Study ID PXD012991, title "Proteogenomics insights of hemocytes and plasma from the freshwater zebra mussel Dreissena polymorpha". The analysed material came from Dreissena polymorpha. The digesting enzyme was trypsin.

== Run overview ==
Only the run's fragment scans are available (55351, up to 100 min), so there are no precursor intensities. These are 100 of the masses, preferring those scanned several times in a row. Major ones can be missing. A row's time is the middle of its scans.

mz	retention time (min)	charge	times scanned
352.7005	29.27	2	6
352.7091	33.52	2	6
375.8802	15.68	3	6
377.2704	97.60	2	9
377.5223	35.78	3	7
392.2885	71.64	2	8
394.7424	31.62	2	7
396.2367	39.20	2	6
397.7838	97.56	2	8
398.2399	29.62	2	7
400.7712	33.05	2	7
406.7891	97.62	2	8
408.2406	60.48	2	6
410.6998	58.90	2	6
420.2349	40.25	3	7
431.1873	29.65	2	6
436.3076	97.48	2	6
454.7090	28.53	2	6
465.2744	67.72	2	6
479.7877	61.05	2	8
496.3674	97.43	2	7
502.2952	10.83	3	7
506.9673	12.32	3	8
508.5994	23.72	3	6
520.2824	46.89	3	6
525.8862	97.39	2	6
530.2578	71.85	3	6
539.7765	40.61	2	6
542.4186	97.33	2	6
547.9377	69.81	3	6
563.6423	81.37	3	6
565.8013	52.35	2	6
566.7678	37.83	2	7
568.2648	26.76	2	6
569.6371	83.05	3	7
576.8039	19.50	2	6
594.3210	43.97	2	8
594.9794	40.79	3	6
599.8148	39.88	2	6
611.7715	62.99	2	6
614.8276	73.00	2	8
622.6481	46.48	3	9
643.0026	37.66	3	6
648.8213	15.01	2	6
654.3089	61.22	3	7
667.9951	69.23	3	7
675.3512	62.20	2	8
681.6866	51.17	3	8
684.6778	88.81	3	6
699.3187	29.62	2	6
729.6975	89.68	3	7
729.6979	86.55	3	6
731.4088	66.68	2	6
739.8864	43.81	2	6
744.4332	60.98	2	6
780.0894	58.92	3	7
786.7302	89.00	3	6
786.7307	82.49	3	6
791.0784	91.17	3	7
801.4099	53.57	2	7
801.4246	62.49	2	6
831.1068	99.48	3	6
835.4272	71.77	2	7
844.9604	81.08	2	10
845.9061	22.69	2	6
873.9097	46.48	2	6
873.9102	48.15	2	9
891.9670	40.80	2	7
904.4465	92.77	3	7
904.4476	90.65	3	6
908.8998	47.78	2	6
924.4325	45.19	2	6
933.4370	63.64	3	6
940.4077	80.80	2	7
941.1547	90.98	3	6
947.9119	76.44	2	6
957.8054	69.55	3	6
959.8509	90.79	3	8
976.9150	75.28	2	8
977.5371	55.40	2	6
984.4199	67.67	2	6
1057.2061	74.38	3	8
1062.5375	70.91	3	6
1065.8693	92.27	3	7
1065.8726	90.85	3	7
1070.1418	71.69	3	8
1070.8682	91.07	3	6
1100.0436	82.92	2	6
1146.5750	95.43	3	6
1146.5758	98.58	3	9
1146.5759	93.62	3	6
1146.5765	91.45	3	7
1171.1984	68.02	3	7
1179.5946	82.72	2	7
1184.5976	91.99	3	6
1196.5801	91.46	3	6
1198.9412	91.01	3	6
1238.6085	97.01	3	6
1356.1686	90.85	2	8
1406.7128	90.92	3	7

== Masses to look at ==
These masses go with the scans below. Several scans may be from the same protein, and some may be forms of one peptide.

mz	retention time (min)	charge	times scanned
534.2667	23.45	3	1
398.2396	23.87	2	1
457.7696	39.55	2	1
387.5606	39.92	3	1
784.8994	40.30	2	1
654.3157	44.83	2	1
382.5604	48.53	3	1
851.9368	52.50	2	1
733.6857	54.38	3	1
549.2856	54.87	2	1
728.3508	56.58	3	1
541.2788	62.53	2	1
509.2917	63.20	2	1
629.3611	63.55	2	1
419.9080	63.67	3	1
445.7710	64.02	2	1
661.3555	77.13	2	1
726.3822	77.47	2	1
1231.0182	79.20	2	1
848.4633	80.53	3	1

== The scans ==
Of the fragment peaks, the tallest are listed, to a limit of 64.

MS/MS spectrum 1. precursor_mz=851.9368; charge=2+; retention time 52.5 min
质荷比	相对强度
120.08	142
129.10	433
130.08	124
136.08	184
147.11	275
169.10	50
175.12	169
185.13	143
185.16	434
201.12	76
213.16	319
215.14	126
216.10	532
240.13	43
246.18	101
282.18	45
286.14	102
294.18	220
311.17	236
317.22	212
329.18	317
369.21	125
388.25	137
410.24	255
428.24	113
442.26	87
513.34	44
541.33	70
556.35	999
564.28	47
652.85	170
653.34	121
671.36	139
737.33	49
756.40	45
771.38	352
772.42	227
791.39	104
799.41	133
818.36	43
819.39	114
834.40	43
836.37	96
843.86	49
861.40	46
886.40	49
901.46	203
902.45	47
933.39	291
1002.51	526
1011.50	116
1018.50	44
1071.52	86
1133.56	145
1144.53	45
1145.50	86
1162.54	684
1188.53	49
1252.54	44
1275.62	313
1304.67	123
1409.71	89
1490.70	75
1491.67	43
Candidate: VLSQLC(cam)TETDPAAAVK
Match probability: 0.99
Competing matches: none close
Source protein: Hydroxyacyl-coenzyme A dehydrogenase, mitochondrial (DPMN_035721, A0A9D4RN86)
Annotated peaks: y1 = 147.11; y2 = 246.18; y3 = 317.22; y6 = 556.35; y8 = 772.42; y9 = 901.46; y10 = 1002.51; y11 = 1162.54; y12 = 1275.62; y14 = 1490.70; b2 = 213.16; b4 = 428.24; b5 = 541.33; y1-H2O = 129.10; y1-NH3 = 130.08; y5-NH3 = 442.26; y11-H2O = 1144.53; b3-H2O = 282.18; b4-H2O = 410.24; a2 = 185.16; a5 = 513.34; int(PA) = 169.10; int(LS) = 201.12; int(SQ) = 216.10; int(PAA) = 240.13; int(PAAA) = 311.17; int(LSQ) = 329.18

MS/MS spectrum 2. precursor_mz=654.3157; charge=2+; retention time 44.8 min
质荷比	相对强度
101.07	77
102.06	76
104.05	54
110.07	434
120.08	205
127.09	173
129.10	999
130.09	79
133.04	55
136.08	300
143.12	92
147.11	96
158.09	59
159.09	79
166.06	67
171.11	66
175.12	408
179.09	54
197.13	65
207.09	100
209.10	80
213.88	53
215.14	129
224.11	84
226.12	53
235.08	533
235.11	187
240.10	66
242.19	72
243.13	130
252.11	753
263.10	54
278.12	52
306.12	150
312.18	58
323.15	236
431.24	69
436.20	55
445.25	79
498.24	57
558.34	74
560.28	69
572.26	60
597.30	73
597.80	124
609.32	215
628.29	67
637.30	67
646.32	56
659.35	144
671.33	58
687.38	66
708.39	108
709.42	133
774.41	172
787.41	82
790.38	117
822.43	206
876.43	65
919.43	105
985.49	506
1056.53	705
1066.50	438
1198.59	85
Candidate: NHAYNVGVMFR
Match probability: 0.90
Competing matches: none close
Source protein: Fumarylacetoacetase (DPMN_162591, A0A9D4EQU1)
Annotated peaks: y1 = 175.12; y5 = 609.32; y6 = 708.39; y7 = 822.43; y8 = 985.49; y9 = 1056.53; y10^2 = 597.30; b2 = 252.11; b3 = 323.15; y1-NH3 = 158.09; y3-NH3 = 436.20; b2-NH3 = 235.08; b3-NH3 = 306.12; a2 = 224.11; int(HA) = 209.10; int(AY) = 235.11; immonium M = 104.05; immonium H = 110.07; immonium F = 120.08; immonium Y = 136.08
Likely co-fragmented peptide: IKFEMEQNLR, 2+, precursor 654.34. Ions: b2 = 242.19; y5 = 659.35; y6 = 790.38; y7 = 919.43; y8 = 1066.50

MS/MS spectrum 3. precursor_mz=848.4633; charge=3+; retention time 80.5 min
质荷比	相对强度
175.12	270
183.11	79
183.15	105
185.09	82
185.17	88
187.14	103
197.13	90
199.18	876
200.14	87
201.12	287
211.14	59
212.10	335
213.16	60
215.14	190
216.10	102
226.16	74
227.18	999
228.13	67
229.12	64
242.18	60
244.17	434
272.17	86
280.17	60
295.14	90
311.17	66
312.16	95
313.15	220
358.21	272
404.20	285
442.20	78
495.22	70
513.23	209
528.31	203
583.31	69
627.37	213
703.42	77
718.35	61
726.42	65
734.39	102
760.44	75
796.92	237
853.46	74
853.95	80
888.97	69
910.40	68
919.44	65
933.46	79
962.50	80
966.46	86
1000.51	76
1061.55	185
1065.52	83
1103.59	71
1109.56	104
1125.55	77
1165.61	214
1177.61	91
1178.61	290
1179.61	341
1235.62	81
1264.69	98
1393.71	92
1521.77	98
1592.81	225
Candidate: LLVPNTEAIAQEVC(cam)QHIVGINPK
Match probability: 0.99
Competing matches: none close
Source protein: Elongation factor Ts, mitochondrial (DPMN_185727, A0A9D4I8P6)
Annotated peaks: y2 = 244.17; y3 = 358.21; y5 = 528.31; y6 = 627.37; y10 = 1165.61; y10^2 = 583.31; y11 = 1264.69; y12 = 1393.71; y13 = 1521.77; y14 = 1592.81; y14^2 = 796.92; y15^2 = 853.46; y16^2 = 888.97; y20^2 = 1109.56; b2 = 227.18; y2-H2O = 226.16; a2 = 199.18; int(LV-CO) = 185.17; int(VP) = 197.13; int(IN-CO) = 200.14; int(EV-CO) = 201.12; int(PN) = 212.10; int(LV) = 213.16; int(NT) = 216.10; int(IN) = 228.13; int(EV) = 229.12; int(PNT-H2O) = 295.14; int(VPN) = 311.17; int(PNT) = 313.15; int(PNTEA) = 513.23

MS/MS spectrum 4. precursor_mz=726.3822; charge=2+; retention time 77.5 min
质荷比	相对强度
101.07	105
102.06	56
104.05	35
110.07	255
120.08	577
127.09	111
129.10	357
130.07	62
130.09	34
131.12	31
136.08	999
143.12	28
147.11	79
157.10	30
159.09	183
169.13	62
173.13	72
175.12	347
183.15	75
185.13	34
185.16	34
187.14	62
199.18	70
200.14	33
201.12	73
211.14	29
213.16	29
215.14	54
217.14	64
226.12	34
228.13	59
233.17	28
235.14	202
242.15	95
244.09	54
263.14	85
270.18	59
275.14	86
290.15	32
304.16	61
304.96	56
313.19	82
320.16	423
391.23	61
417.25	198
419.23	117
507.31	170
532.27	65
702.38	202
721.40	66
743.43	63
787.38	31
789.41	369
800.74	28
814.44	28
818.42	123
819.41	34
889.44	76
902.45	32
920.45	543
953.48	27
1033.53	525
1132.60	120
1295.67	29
Candidate: GVYVLMSGLDIER
Match probability: 0.99
Competing matches: none close
Source protein: Uncharacterized protein (DPMN_024711, A0A9D4LRV9)
Annotated peaks: y1 = 175.12; y2 = 304.16; y3 = 417.25; y4 = 532.27; y6 = 702.38; y7 = 789.41; y8 = 920.45; y9 = 1033.53; y10 = 1132.60; y11 = 1295.67; b2 = 157.10; b3 = 320.16; b4 = 419.23; y8-H2O = 902.45; a2 = 129.10; a4 = 391.23; int(VL-CO) = 185.16; int(VL) = 213.16; int(VY-CO) = 235.14; int(VY) = 263.14; immonium E = 102.06; immonium M = 104.05; immonium Y = 136.08

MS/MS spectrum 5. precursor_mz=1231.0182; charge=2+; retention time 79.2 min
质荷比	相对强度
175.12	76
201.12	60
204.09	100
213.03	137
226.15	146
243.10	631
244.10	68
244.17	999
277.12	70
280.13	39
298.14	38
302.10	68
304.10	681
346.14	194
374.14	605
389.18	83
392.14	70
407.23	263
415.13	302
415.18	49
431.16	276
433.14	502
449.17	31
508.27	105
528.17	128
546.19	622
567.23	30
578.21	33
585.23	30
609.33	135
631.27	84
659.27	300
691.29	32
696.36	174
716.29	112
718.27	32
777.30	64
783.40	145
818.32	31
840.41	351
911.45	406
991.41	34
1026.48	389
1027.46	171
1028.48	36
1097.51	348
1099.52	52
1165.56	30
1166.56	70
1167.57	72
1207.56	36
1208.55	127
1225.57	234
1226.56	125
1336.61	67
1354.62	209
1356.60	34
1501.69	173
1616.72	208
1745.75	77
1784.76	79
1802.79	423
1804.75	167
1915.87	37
Candidate: (ac)-AEMGDIGEDFEQADAGSSTTYPK
Match probability: 0.99
Competing matches: none close
Source protein: Translation initiation factor 5A-like N-terminal domain-containing protein (DPMN_101013, A0A9D4R7Y2)
Annotated peaks: y2 = 244.17; y3 = 407.23; y4 = 508.27; y5 = 609.33; y6 = 696.36; y7 = 783.40; y8 = 840.41; y9 = 911.45; y10 = 1026.48; y11 = 1097.51; y12 = 1225.57; y13 = 1354.62; y14 = 1501.69; y15 = 1616.72; y16 = 1745.75; y17 = 1802.79; y18 = 1915.87; b2 = 243.10; b3 = 374.14; b4 = 431.16; b5 = 546.19; b6 = 659.27; b7 = 716.29; y2-H2O = 226.15; y12-H2O = 1207.56; y12-NH3 = 1208.55; y13-H2O = 1336.61; y17-H2O = 1784.76; b5-H2O = 528.17; a3 = 346.14; a6 = 631.27; int(FE) = 277.12; int(GED) = 302.10; int(MGD) = 304.10; int(EDF) = 392.14; int(DIGE) = 415.18; int(EMGD) = 433.14; int(GEDF) = 449.17

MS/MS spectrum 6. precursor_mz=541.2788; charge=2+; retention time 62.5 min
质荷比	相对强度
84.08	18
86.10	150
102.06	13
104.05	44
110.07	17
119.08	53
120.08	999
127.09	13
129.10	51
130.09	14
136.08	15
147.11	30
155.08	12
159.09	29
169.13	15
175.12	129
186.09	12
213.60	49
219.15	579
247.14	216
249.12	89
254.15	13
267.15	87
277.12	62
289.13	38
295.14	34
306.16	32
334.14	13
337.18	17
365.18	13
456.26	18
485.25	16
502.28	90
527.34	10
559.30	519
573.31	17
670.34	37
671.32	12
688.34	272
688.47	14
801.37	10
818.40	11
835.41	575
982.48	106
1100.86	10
Candidate: VFFEGPVMR
Match probability: 0.99
Competing matches: none close
Source protein: Fumarylacetoacetase (DPMN_162591, A0A9D4EQU1)
Annotated peaks: y1 = 175.12; y2 = 306.16; y4 = 502.28; y5 = 559.30; y6 = 688.34; y7 = 835.41; y8 = 982.48; b2 = 247.14; y2-NH3 = 289.13; y4-NH3 = 485.25; y6-H2O = 670.34; y6-NH3 = 671.32; a2 = 219.15; int(GP-CO) = 127.09; int(GP) = 155.08; int(FE-CO) = 249.12; int(GPV) = 254.15; int(FF-CO) = 267.15; int(FE) = 277.12; int(FF) = 295.14; int(FEG) = 334.14; immonium E = 102.06; immonium M = 104.05; immonium F = 120.08

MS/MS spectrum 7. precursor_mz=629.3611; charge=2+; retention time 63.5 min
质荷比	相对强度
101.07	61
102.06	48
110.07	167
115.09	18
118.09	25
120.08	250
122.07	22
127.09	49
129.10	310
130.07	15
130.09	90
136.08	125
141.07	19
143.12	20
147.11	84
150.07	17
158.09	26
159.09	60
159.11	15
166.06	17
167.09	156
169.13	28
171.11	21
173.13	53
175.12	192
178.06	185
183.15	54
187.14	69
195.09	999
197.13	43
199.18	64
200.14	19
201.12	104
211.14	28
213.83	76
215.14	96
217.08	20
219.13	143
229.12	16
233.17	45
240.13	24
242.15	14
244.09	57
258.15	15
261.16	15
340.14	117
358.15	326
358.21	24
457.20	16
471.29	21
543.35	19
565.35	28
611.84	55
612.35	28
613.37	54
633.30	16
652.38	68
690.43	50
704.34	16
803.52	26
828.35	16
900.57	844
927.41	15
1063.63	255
Candidate: GHYPIFLAAIR
Match probability: 0.99
Competing matches: none close
Source protein: DZIP3-like HEPN domain-containing protein (DPMN_006807, A0A9D4MUQ3)
Annotated peaks: y1 = 175.12; y6 = 690.43; y7 = 803.52; y8 = 900.57; y9 = 1063.63; b2 = 195.09; b3 = 358.15; y1-NH3 = 158.09; b3-H2O = 340.14; a2 = 167.09; int(PI-CO) = 183.15; int(PI) = 211.14; int(PIFL) = 471.29; int(PIFLAA) = 613.37; immonium H = 110.07; immonium F = 120.08; immonium Y = 136.08

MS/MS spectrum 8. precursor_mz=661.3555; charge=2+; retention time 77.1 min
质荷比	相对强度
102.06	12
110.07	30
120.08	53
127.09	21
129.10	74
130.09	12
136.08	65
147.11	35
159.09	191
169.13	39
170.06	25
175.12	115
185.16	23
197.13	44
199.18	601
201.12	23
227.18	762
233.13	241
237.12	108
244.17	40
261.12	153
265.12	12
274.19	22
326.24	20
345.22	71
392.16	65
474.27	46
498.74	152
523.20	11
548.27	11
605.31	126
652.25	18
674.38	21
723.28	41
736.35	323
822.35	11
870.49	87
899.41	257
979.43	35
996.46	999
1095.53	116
Candidate: LLVPYMMEAVR
Match probability: 0.99
Competing matches: none close
Source protein: Hydroxyacyl-coenzyme A dehydrogenase, mitochondrial (DPMN_035721, A0A9D4RN86)
Annotated peaks: y1 = 175.12; y2 = 274.19; y3 = 345.22; y4 = 474.27; y5 = 605.31; y6 = 736.35; y7 = 899.41; y8 = 996.46; y8^2 = 498.74; y9 = 1095.53; y9^2 = 548.27; b2 = 227.18; b3 = 326.24; y8-NH3 = 979.43; a2 = 199.18; int(VP-CO) = 169.13; int(VP) = 197.13; int(PY-CO) = 233.13; int(PY) = 261.12; int(PYM) = 392.16; int(PYMM) = 523.20; int(PYMME) = 652.25; int(PYMMEA) = 723.28; immonium E = 102.06; immonium Y = 136.08

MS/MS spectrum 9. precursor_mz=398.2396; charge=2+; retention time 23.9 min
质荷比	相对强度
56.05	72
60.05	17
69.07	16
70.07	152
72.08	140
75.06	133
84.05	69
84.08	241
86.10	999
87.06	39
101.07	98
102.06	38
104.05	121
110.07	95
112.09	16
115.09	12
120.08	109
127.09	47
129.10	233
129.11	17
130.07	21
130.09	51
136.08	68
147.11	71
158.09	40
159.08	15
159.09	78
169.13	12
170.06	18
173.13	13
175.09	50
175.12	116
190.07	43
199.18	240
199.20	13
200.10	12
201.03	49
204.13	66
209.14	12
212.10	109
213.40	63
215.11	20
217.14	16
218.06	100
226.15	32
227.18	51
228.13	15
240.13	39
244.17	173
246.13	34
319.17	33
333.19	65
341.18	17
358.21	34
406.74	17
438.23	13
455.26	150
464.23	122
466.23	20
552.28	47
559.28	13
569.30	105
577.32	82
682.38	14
Candidate: LLNPNPK
Match probability: 0.99
Competing matches: none close
Source protein: DZIP3-like HEPN domain-containing protein (DPMN_006807, A0A9D4MUQ3)
Annotated peaks: y1 = 147.11; y2 = 244.17; y3 = 358.21; y4 = 455.26; y4^2 = 228.13; y5 = 569.30; b2 = 227.18; y1-H2O = 129.10; y1-NH3 = 130.09; y2-H2O = 226.15; y3-NH3 = 341.18; y4-NH3 = 438.23; y5-NH3 = 552.28; y6-NH3^2 = 333.19; a2 = 199.18; int(NP) = 212.10; immonium P = 70.07; immonium K-NH3 = 84.08; immonium L/I = 86.10; immonium N = 87.06

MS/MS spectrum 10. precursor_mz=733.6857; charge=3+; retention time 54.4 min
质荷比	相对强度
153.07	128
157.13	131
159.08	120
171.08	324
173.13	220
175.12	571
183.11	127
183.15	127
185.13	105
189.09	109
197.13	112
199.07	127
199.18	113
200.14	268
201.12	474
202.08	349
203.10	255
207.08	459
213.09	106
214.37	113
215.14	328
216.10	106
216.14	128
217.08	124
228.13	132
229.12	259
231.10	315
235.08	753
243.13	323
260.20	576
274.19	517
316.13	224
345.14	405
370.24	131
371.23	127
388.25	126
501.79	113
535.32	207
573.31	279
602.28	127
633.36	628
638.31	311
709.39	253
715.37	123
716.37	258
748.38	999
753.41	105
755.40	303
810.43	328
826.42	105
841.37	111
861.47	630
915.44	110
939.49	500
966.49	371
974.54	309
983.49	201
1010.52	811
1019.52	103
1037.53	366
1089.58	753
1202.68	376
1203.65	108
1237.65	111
Candidate: M(ox)SSSEEDSKIDLLDSSAQLK
Match probability: 0.99
Competing matches: none close
Source protein: Tyrosine--tRNA ligase (DPMN_053315, A0A9D4CL67)
Annotated peaks: y2 = 260.20; y3 = 388.25; y6 = 633.36; y7 = 748.38; y8 = 861.47; y10 = 1089.58; y11 = 1202.68; b2 = 235.08; y3-H2O = 370.24; y3-NH3 = 371.23; b2-CH4SO = 171.08; b4-CH4SO = 345.14; a2 = 207.08

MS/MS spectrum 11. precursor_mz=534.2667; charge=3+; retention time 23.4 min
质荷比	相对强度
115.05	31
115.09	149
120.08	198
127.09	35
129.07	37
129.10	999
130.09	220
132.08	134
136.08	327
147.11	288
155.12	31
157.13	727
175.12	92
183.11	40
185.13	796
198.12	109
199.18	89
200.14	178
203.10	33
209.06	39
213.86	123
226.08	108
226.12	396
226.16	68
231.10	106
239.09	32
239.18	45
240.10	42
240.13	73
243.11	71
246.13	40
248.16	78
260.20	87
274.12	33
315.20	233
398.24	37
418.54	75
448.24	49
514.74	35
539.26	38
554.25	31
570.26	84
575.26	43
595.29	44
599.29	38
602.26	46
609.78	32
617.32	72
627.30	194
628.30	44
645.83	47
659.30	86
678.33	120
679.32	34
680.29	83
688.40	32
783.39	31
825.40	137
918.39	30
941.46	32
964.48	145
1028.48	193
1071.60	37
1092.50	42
Candidate: ALVPQSSATM(ox)HM(ox)PAK
Match probability: 0.90
Competing matches: none close
Source protein: Fumarylacetoacetase (DPMN_162591, A0A9D4EQU1)
Annotated peaks: y1 = 147.11; y3 = 315.20; y5 = 599.29; y10 = 1092.50; y12^2 = 659.30; b2 = 185.13; y1-H2O = 129.10; y1-NH3 = 130.09; y2-H2O = 200.14; y4-CH4SO = 398.24; y10-CH4SO = 1028.48; y11-NH3^2 = 602.26; y12-CH4SO^2 = 627.30; a2 = 157.13

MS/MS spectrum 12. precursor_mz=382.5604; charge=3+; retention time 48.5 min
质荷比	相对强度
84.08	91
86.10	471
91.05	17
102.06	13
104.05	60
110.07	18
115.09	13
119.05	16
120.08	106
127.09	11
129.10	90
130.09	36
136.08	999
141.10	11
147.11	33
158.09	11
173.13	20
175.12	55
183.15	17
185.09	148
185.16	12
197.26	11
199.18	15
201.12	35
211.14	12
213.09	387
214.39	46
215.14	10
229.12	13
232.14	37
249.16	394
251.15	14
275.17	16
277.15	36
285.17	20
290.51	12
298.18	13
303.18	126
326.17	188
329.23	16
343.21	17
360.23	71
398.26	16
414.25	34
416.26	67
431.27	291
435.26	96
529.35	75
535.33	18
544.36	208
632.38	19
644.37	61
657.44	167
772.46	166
Candidate: YLPDLIAGRK
Match probability: 0.99
Competing matches: none close
Source protein: Uncharacterized protein (DPMN_024711, A0A9D4LRV9)
Annotated peaks: y1 = 147.11; y3 = 360.23; y4 = 431.27; y5 = 544.36; y6 = 657.44; y6^2 = 329.23; y7 = 772.46; y8^2 = 435.26; y8^3 = 290.51; b2 = 277.15; y1-H2O = 129.10; y1-NH3 = 130.09; y3-NH3 = 343.21; y4-NH3 = 414.25; a2 = 249.16; int(LP-CO) = 183.15; int(PD-CO) = 185.09; int(DL-CO) = 201.12; int(LP) = 211.14; int(PD) = 213.09; int(DL) = 229.12; int(AGR) = 285.17; int(LPD) = 326.17; immonium K-NH3 = 84.08; immonium L/I = 86.10; immonium Y = 136.08

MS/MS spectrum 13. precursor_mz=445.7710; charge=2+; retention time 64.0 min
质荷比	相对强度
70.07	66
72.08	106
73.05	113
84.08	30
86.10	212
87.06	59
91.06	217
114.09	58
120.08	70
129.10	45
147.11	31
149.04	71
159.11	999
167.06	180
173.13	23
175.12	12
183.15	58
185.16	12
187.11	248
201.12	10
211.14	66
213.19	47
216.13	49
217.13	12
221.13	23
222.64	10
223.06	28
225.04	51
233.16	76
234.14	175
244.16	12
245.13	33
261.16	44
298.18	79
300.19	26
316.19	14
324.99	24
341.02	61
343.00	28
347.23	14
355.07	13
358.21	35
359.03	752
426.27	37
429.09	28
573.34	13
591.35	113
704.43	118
Candidate: SVLFPLSK
Match probability: 0.90
Competing matches: none close
Source protein: Tyrosine--tRNA ligase (DPMN_053315, A0A9D4CL67)
Annotated peaks: y1 = 147.11; y2 = 234.14; y3 = 347.23; y4^2 = 222.64; y5 = 591.35; y6 = 704.43; b2 = 187.11; b3 = 300.19; y1-H2O = 129.10; y2-H2O = 216.13; y4-H2O = 426.27; y5-H2O = 573.34; a2 = 159.11; int(LS-CO) = 173.13; int(PL-CO) = 183.15; int(LS) = 201.12; int(PL) = 211.14; int(FP-CO) = 217.13; int(LF-CO) = 233.16; int(FP) = 245.13; int(LF) = 261.16; int(PLS) = 298.18; int(LFP) = 358.21; immonium P = 70.07; immonium V = 72.08; immonium K-NH3 = 84.08; immonium L/I = 86.10; immonium F = 120.08

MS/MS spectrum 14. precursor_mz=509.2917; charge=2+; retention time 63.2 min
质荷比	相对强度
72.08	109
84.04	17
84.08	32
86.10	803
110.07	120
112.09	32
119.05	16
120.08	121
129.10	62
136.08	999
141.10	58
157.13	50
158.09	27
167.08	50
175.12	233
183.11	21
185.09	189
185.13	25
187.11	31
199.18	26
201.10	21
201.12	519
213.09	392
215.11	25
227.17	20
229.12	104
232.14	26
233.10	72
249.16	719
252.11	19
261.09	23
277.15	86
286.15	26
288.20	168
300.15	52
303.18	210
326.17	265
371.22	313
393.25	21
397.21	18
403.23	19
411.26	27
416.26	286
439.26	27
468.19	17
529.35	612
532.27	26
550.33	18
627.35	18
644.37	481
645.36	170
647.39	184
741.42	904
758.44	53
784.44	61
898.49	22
Relative to scan 12, this peptide measures about 128.09 Da lighter. The peaks in common include scan 12's b2. Moved by the same mass: scan 12's y3 to 232.14 (y2 here), y4 to 303.18 (y3 here), y5 to 416.26 (y4 here), y6 to 529.35 (y5 here), y7 to 644.37 (y6 here).
Candidate: YLPDLIAGR
Match probability: 0.99
Competing matches: none close
Source protein: Uncharacterized protein (DPMN_024711, A0A9D4LRV9)
Annotated peaks: y1 = 175.12; y2 = 232.14; y3 = 303.18; y4 = 416.26; y5 = 529.35; y6 = 644.37; y7 = 741.42; y7^2 = 371.22; b2 = 277.15; y1-NH3 = 158.09; y2-NH3 = 215.11; y3-NH3 = 286.15; y6-NH3 = 627.35; a2 = 249.16; int(IA-CO) = 157.13; int(PD-CO) = 185.09; int(IA) = 185.13; int(LI-CO) = 199.18; int(DL-CO) = 201.12; int(PD) = 213.09; int(LI) = 227.17; int(DL) = 229.12; int(LPD) = 326.17; int(LPDL) = 439.26; immonium L/I = 86.10; immonium R-NH3 = 112.09; immonium Y = 136.08

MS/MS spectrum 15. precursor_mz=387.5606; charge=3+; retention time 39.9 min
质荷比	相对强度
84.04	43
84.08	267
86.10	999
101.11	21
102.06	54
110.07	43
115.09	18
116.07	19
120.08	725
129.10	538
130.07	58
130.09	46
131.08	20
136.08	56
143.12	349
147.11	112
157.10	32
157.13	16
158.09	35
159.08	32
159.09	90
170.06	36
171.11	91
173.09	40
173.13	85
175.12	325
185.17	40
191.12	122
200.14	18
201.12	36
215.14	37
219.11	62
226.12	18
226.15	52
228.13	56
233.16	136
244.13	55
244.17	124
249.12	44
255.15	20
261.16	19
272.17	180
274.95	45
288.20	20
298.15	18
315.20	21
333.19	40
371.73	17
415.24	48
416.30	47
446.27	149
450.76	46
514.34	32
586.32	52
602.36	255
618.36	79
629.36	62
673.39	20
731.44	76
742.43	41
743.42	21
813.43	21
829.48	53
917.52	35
Candidate: LFASLDKAAPK
Match probability: 0.99
Competing matches: none close
Source protein: Hydroxyacyl-coenzyme A dehydrogenase, mitochondrial (DPMN_035721, A0A9D4RN86)
Annotated peaks: y1 = 147.11; y2 = 244.17; y3 = 315.20; y5 = 514.34; y6 = 629.36; y7^2 = 371.73; y8 = 829.48; y8^2 = 415.24; y9^2 = 450.76; b2 = 261.16; b9 = 917.52; y1-H2O = 129.10; y1-NH3 = 130.09; y2-H2O = 226.15; a2 = 233.16; immonium K-NH3 = 84.08; immonium L/I = 86.10; immonium K = 101.11; immonium F = 120.08

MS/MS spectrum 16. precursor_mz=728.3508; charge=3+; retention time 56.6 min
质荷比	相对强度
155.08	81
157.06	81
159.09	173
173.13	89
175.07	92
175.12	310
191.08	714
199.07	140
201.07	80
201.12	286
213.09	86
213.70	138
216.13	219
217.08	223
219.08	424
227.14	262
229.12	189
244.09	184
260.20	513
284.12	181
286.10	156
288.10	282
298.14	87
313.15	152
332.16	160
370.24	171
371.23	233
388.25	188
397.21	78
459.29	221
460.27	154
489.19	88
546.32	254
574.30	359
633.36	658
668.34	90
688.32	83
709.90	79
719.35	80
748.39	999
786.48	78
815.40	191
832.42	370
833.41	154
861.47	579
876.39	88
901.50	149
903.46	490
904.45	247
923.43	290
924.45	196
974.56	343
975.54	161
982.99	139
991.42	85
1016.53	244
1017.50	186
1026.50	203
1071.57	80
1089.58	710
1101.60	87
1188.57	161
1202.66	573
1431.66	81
Relative to scan 10, the neutral mass is about 16.00 Da lighter. Shared peaks include that scan's y2, y3, y6, y7, y8, y10 and y11.
Candidate: MSSSEEDSKIDLLDSSAQLK
Match probability: 0.99
Competing matches: none close
Source protein: Tyrosine--tRNA ligase (DPMN_053315, A0A9D4CL67)
Annotated peaks: y2 = 260.20; y3 = 388.25; y4 = 459.29; y5 = 546.32; y6 = 633.36; y7 = 748.39; y8 = 861.47; y9 = 974.56; y10 = 1089.58; y11 = 1202.66; y18^2 = 982.99; y19^2 = 1026.50; b2 = 219.08; y3-H2O = 370.24; y3-NH3 = 371.23; y10-H2O = 1071.57; y19-H2O^2 = 1017.50; b2-H2O = 201.07; b3-H2O = 288.10; a2 = 191.08; int(SS-H2O) = 157.06; int(SS) = 175.07; int(SE-H2O) = 199.07; int(ID-CO) = 201.12; int(SK) = 216.13; int(SE) = 217.08; int(ID) = 229.12

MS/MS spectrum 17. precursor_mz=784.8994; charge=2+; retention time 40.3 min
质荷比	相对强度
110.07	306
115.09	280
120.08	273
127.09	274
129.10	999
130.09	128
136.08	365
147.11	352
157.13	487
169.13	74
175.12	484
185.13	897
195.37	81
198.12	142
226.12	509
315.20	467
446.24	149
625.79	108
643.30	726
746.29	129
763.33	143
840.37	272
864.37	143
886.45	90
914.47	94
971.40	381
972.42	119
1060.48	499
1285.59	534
Relative to scan 11, this peptide measures about 31.99 Da lighter. Shared peaks include scan 11's b2, y1 and y3. Moved by the same mass, divided by the ion's charge: that scan's y12^2 to 643.30.
Candidate: ALVPQSSATMHMPAK
Match probability: 0.90
Competing matches: none close
Source protein: Fumarylacetoacetase (DPMN_162591, A0A9D4EQU1)
Annotated peaks: y1 = 147.11; y3 = 315.20; y4 = 446.24; y10 = 1060.48; y12 = 1285.59; y12^2 = 643.30; b2 = 185.13; y1-H2O = 129.10; y1-NH3 = 130.09; a2 = 157.13; int(PQ-CO) = 198.12; int(PQ) = 226.12; immonium H = 110.07

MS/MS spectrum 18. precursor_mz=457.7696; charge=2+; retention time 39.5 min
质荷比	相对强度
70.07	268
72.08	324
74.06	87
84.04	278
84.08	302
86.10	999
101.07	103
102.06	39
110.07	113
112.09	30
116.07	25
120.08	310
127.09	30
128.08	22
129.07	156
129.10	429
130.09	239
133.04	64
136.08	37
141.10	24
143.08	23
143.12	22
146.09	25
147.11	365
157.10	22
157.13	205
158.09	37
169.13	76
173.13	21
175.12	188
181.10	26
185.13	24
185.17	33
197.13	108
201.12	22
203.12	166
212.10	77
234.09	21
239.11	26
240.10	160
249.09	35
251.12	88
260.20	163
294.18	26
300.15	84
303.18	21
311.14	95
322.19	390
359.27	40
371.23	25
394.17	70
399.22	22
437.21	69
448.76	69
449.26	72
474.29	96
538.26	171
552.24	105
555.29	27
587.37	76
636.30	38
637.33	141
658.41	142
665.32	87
Candidate: QQALDVIK
Match probability: 0.99
Competing matches: none close
Source protein: Ribosome maturation protein SBDS (DPMN_012932, A0A9D4N7Y9)
Annotated peaks: y1 = 147.11; y2 = 260.20; y3 = 359.27; y4 = 474.29; y5 = 587.37; y6 = 658.41; y1-H2O = 129.10; y1-NH3 = 130.09; b2-H2O = 239.11; b2-NH3 = 240.10; b3-NH3 = 311.14; b5-H2O = 538.26; b6-H2O = 637.33; a1 = 101.07; parent-H2O^2 = 448.76; int(AL-CO) = 157.13; int(AL) = 185.13; int(ALD) = 300.15; int(ALDV) = 399.22; immonium V = 72.08; immonium Q-NH3 = 84.04; immonium K-NH3 = 84.08; immonium L/I = 86.10; parent-H2O^2+i = 449.26

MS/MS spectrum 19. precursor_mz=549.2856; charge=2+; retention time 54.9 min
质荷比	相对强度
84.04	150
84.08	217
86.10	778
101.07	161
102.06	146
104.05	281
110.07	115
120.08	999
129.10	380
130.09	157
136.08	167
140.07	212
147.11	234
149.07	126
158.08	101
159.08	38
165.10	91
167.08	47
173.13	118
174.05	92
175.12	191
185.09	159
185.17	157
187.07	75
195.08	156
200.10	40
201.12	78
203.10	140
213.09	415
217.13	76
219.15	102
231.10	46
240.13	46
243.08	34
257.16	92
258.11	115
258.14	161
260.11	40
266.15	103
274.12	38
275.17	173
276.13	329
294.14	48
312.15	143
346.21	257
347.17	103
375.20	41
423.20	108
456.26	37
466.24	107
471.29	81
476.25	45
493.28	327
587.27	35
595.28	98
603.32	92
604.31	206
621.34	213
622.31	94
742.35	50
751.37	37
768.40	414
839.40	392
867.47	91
Candidate: ETVFQFAQK
Match probability: 0.99
Competing matches: none close
Source protein: Uncharacterized protein (DPMN_024711, A0A9D4LRV9)
Annotated peaks: y1 = 147.11; y2 = 275.17; y3 = 346.21; y4 = 493.28; y5 = 621.34; y6 = 768.40; y7 = 867.47; b2 = 231.10; y1-H2O = 129.10; y1-NH3 = 130.09; y2-H2O = 257.16; y2-NH3 = 258.14; y4-NH3 = 476.25; y5-NH3 = 604.31; y6-NH3 = 751.37; b2-H2O = 213.09; b3-H2O = 312.15; a1 = 102.06; a2 = 203.10; int(TV-CO) = 173.13; int(AQ) = 200.10; int(TV) = 201.12; int(FQ) = 276.13; int(QFA) = 347.17; int(VFQ) = 375.20; int(FQF) = 423.20; immonium E-H2O = 84.04; immonium K-NH3 = 84.08; immonium Q = 101.07; immonium F = 120.08

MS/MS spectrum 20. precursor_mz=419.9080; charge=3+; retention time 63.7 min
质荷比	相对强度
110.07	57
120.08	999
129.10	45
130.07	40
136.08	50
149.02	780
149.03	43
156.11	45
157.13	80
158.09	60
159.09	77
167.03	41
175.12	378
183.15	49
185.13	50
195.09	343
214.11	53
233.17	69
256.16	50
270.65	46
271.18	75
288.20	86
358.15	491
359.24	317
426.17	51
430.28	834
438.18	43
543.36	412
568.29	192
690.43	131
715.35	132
The same neutral mass as scan 7, at another charge and at about the same time. The peaks in common include that scan's b2, b3, y1 and y6.
Candidate: GHYPIFLAAIR
Match probability: 0.99
Competing matches: none close
Source protein: DZIP3-like HEPN domain-containing protein (DPMN_006807, A0A9D4MUQ3)
Annotated peaks: y1 = 175.12; y2 = 288.20; y3 = 359.24; y4 = 430.28; y5 = 543.36; y6 = 690.43; b2 = 195.09; b3 = 358.15; b5 = 568.29; b6 = 715.35; y1-NH3 = 158.09; y2-NH3 = 271.18; int(LA-CO) = 157.13; int(LA) = 185.13; int(LAA) = 256.16; immonium H = 110.07; immonium F = 120.08; immonium Y = 136.08

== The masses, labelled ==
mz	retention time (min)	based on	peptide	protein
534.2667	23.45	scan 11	ALVPQSSATM(ox)HM(ox)PAK	Fumarylacetoacetase (A0A9D4EQU1)
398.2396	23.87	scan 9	LLNPNPK	DZIP3-like HEPN domain-containing protein (A0A9D4MUQ3)
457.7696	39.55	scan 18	QQALDVIK	Ribosome maturation protein SBDS (A0A9D4N7Y9)
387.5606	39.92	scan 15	LFASLDKAAPK	Hydroxyacyl-coenzyme A dehydrogenase, mitochondrial (A0A9D4RN86)
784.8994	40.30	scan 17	ALVPQSSATMHMPAK	Fumarylacetoacetase (A0A9D4EQU1)
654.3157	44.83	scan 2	NHAYNVGVMFR	Fumarylacetoacetase (A0A9D4EQU1)
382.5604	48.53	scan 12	YLPDLIAGRK	Uncharacterized protein (A0A9D4LRV9)
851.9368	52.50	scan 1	VLSQLC(cam)TETDPAAAVK	Hydroxyacyl-coenzyme A dehydrogenase, mitochondrial (A0A9D4RN86)
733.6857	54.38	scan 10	M(ox)SSSEEDSKIDLLDSSAQLK	Tyrosine--tRNA ligase (A0A9D4CL67)
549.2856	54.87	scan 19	ETVFQFAQK	Uncharacterized protein (A0A9D4LRV9)
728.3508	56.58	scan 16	MSSSEEDSKIDLLDSSAQLK	Tyrosine--tRNA ligase (A0A9D4CL67)
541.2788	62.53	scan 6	VFFEGPVMR	Fumarylacetoacetase (A0A9D4EQU1)
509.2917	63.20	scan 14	YLPDLIAGR	Uncharacterized protein (A0A9D4LRV9)
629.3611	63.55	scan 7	GHYPIFLAAIR	DZIP3-like HEPN domain-containing protein (A0A9D4MUQ3)
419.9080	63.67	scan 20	GHYPIFLAAIR	DZIP3-like HEPN domain-containing protein (A0A9D4MUQ3)
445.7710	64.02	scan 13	SVLFPLSK	Tyrosine--tRNA ligase (A0A9D4CL67)
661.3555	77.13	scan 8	LLVPYMMEAVR	Hydroxyacyl-coenzyme A dehydrogenase, mitochondrial (A0A9D4RN86)
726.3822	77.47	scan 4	GVYVLMSGLDIER	Uncharacterized protein (A0A9D4LRV9)
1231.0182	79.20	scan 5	(ac)-AEMGDIGEDFEQADAGSSTTYPK	Translation initiation factor 5A-like N-terminal domain-containing protein (A0A9D4R7Y2)
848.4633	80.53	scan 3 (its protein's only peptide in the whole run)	LLVPNTEAIAQEVC(cam)QHIVGINPK	Elongation factor Ts, mitochondrial (A0A9D4I8P6) (rests on one peptide)

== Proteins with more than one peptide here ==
- Scans 1, 8 and 15: 3 peptides of Hydroxyacyl-coenzyme A dehydrogenase, mitochondrial (DPMN_035721, A0A9D4RN86). These scans cover residues 91-106, 125-135 and 217-227 of its 310 residues.
- Scans 2, 6, 11 and 17: 3 peptides of Fumarylacetoacetase (DPMN_162591, A0A9D4EQU1). These scans cover residues 48-56, 106-120 and 132-142 of its 418 residues.
- Scans 4, 12, 14 and 19: 4 peptides of Uncharacterized protein (DPMN_024711, A0A9D4LRV9). These scans cover residues 495-503, 593-602 and 716-728 of its 764 residues.
- Scans 7, 9 and 20: 2 peptides of DZIP3-like HEPN domain-containing protein (DPMN_006807, A0A9D4MUQ3). These scans cover residues 67-73 and 868-878 of its 1206 residues.
- Scans 10, 13 and 16: 2 peptides of Tyrosine--tRNA ligase (DPMN_053315, A0A9D4CL67). These scans cover residues 232-251 and 275-282 of its 537 residues.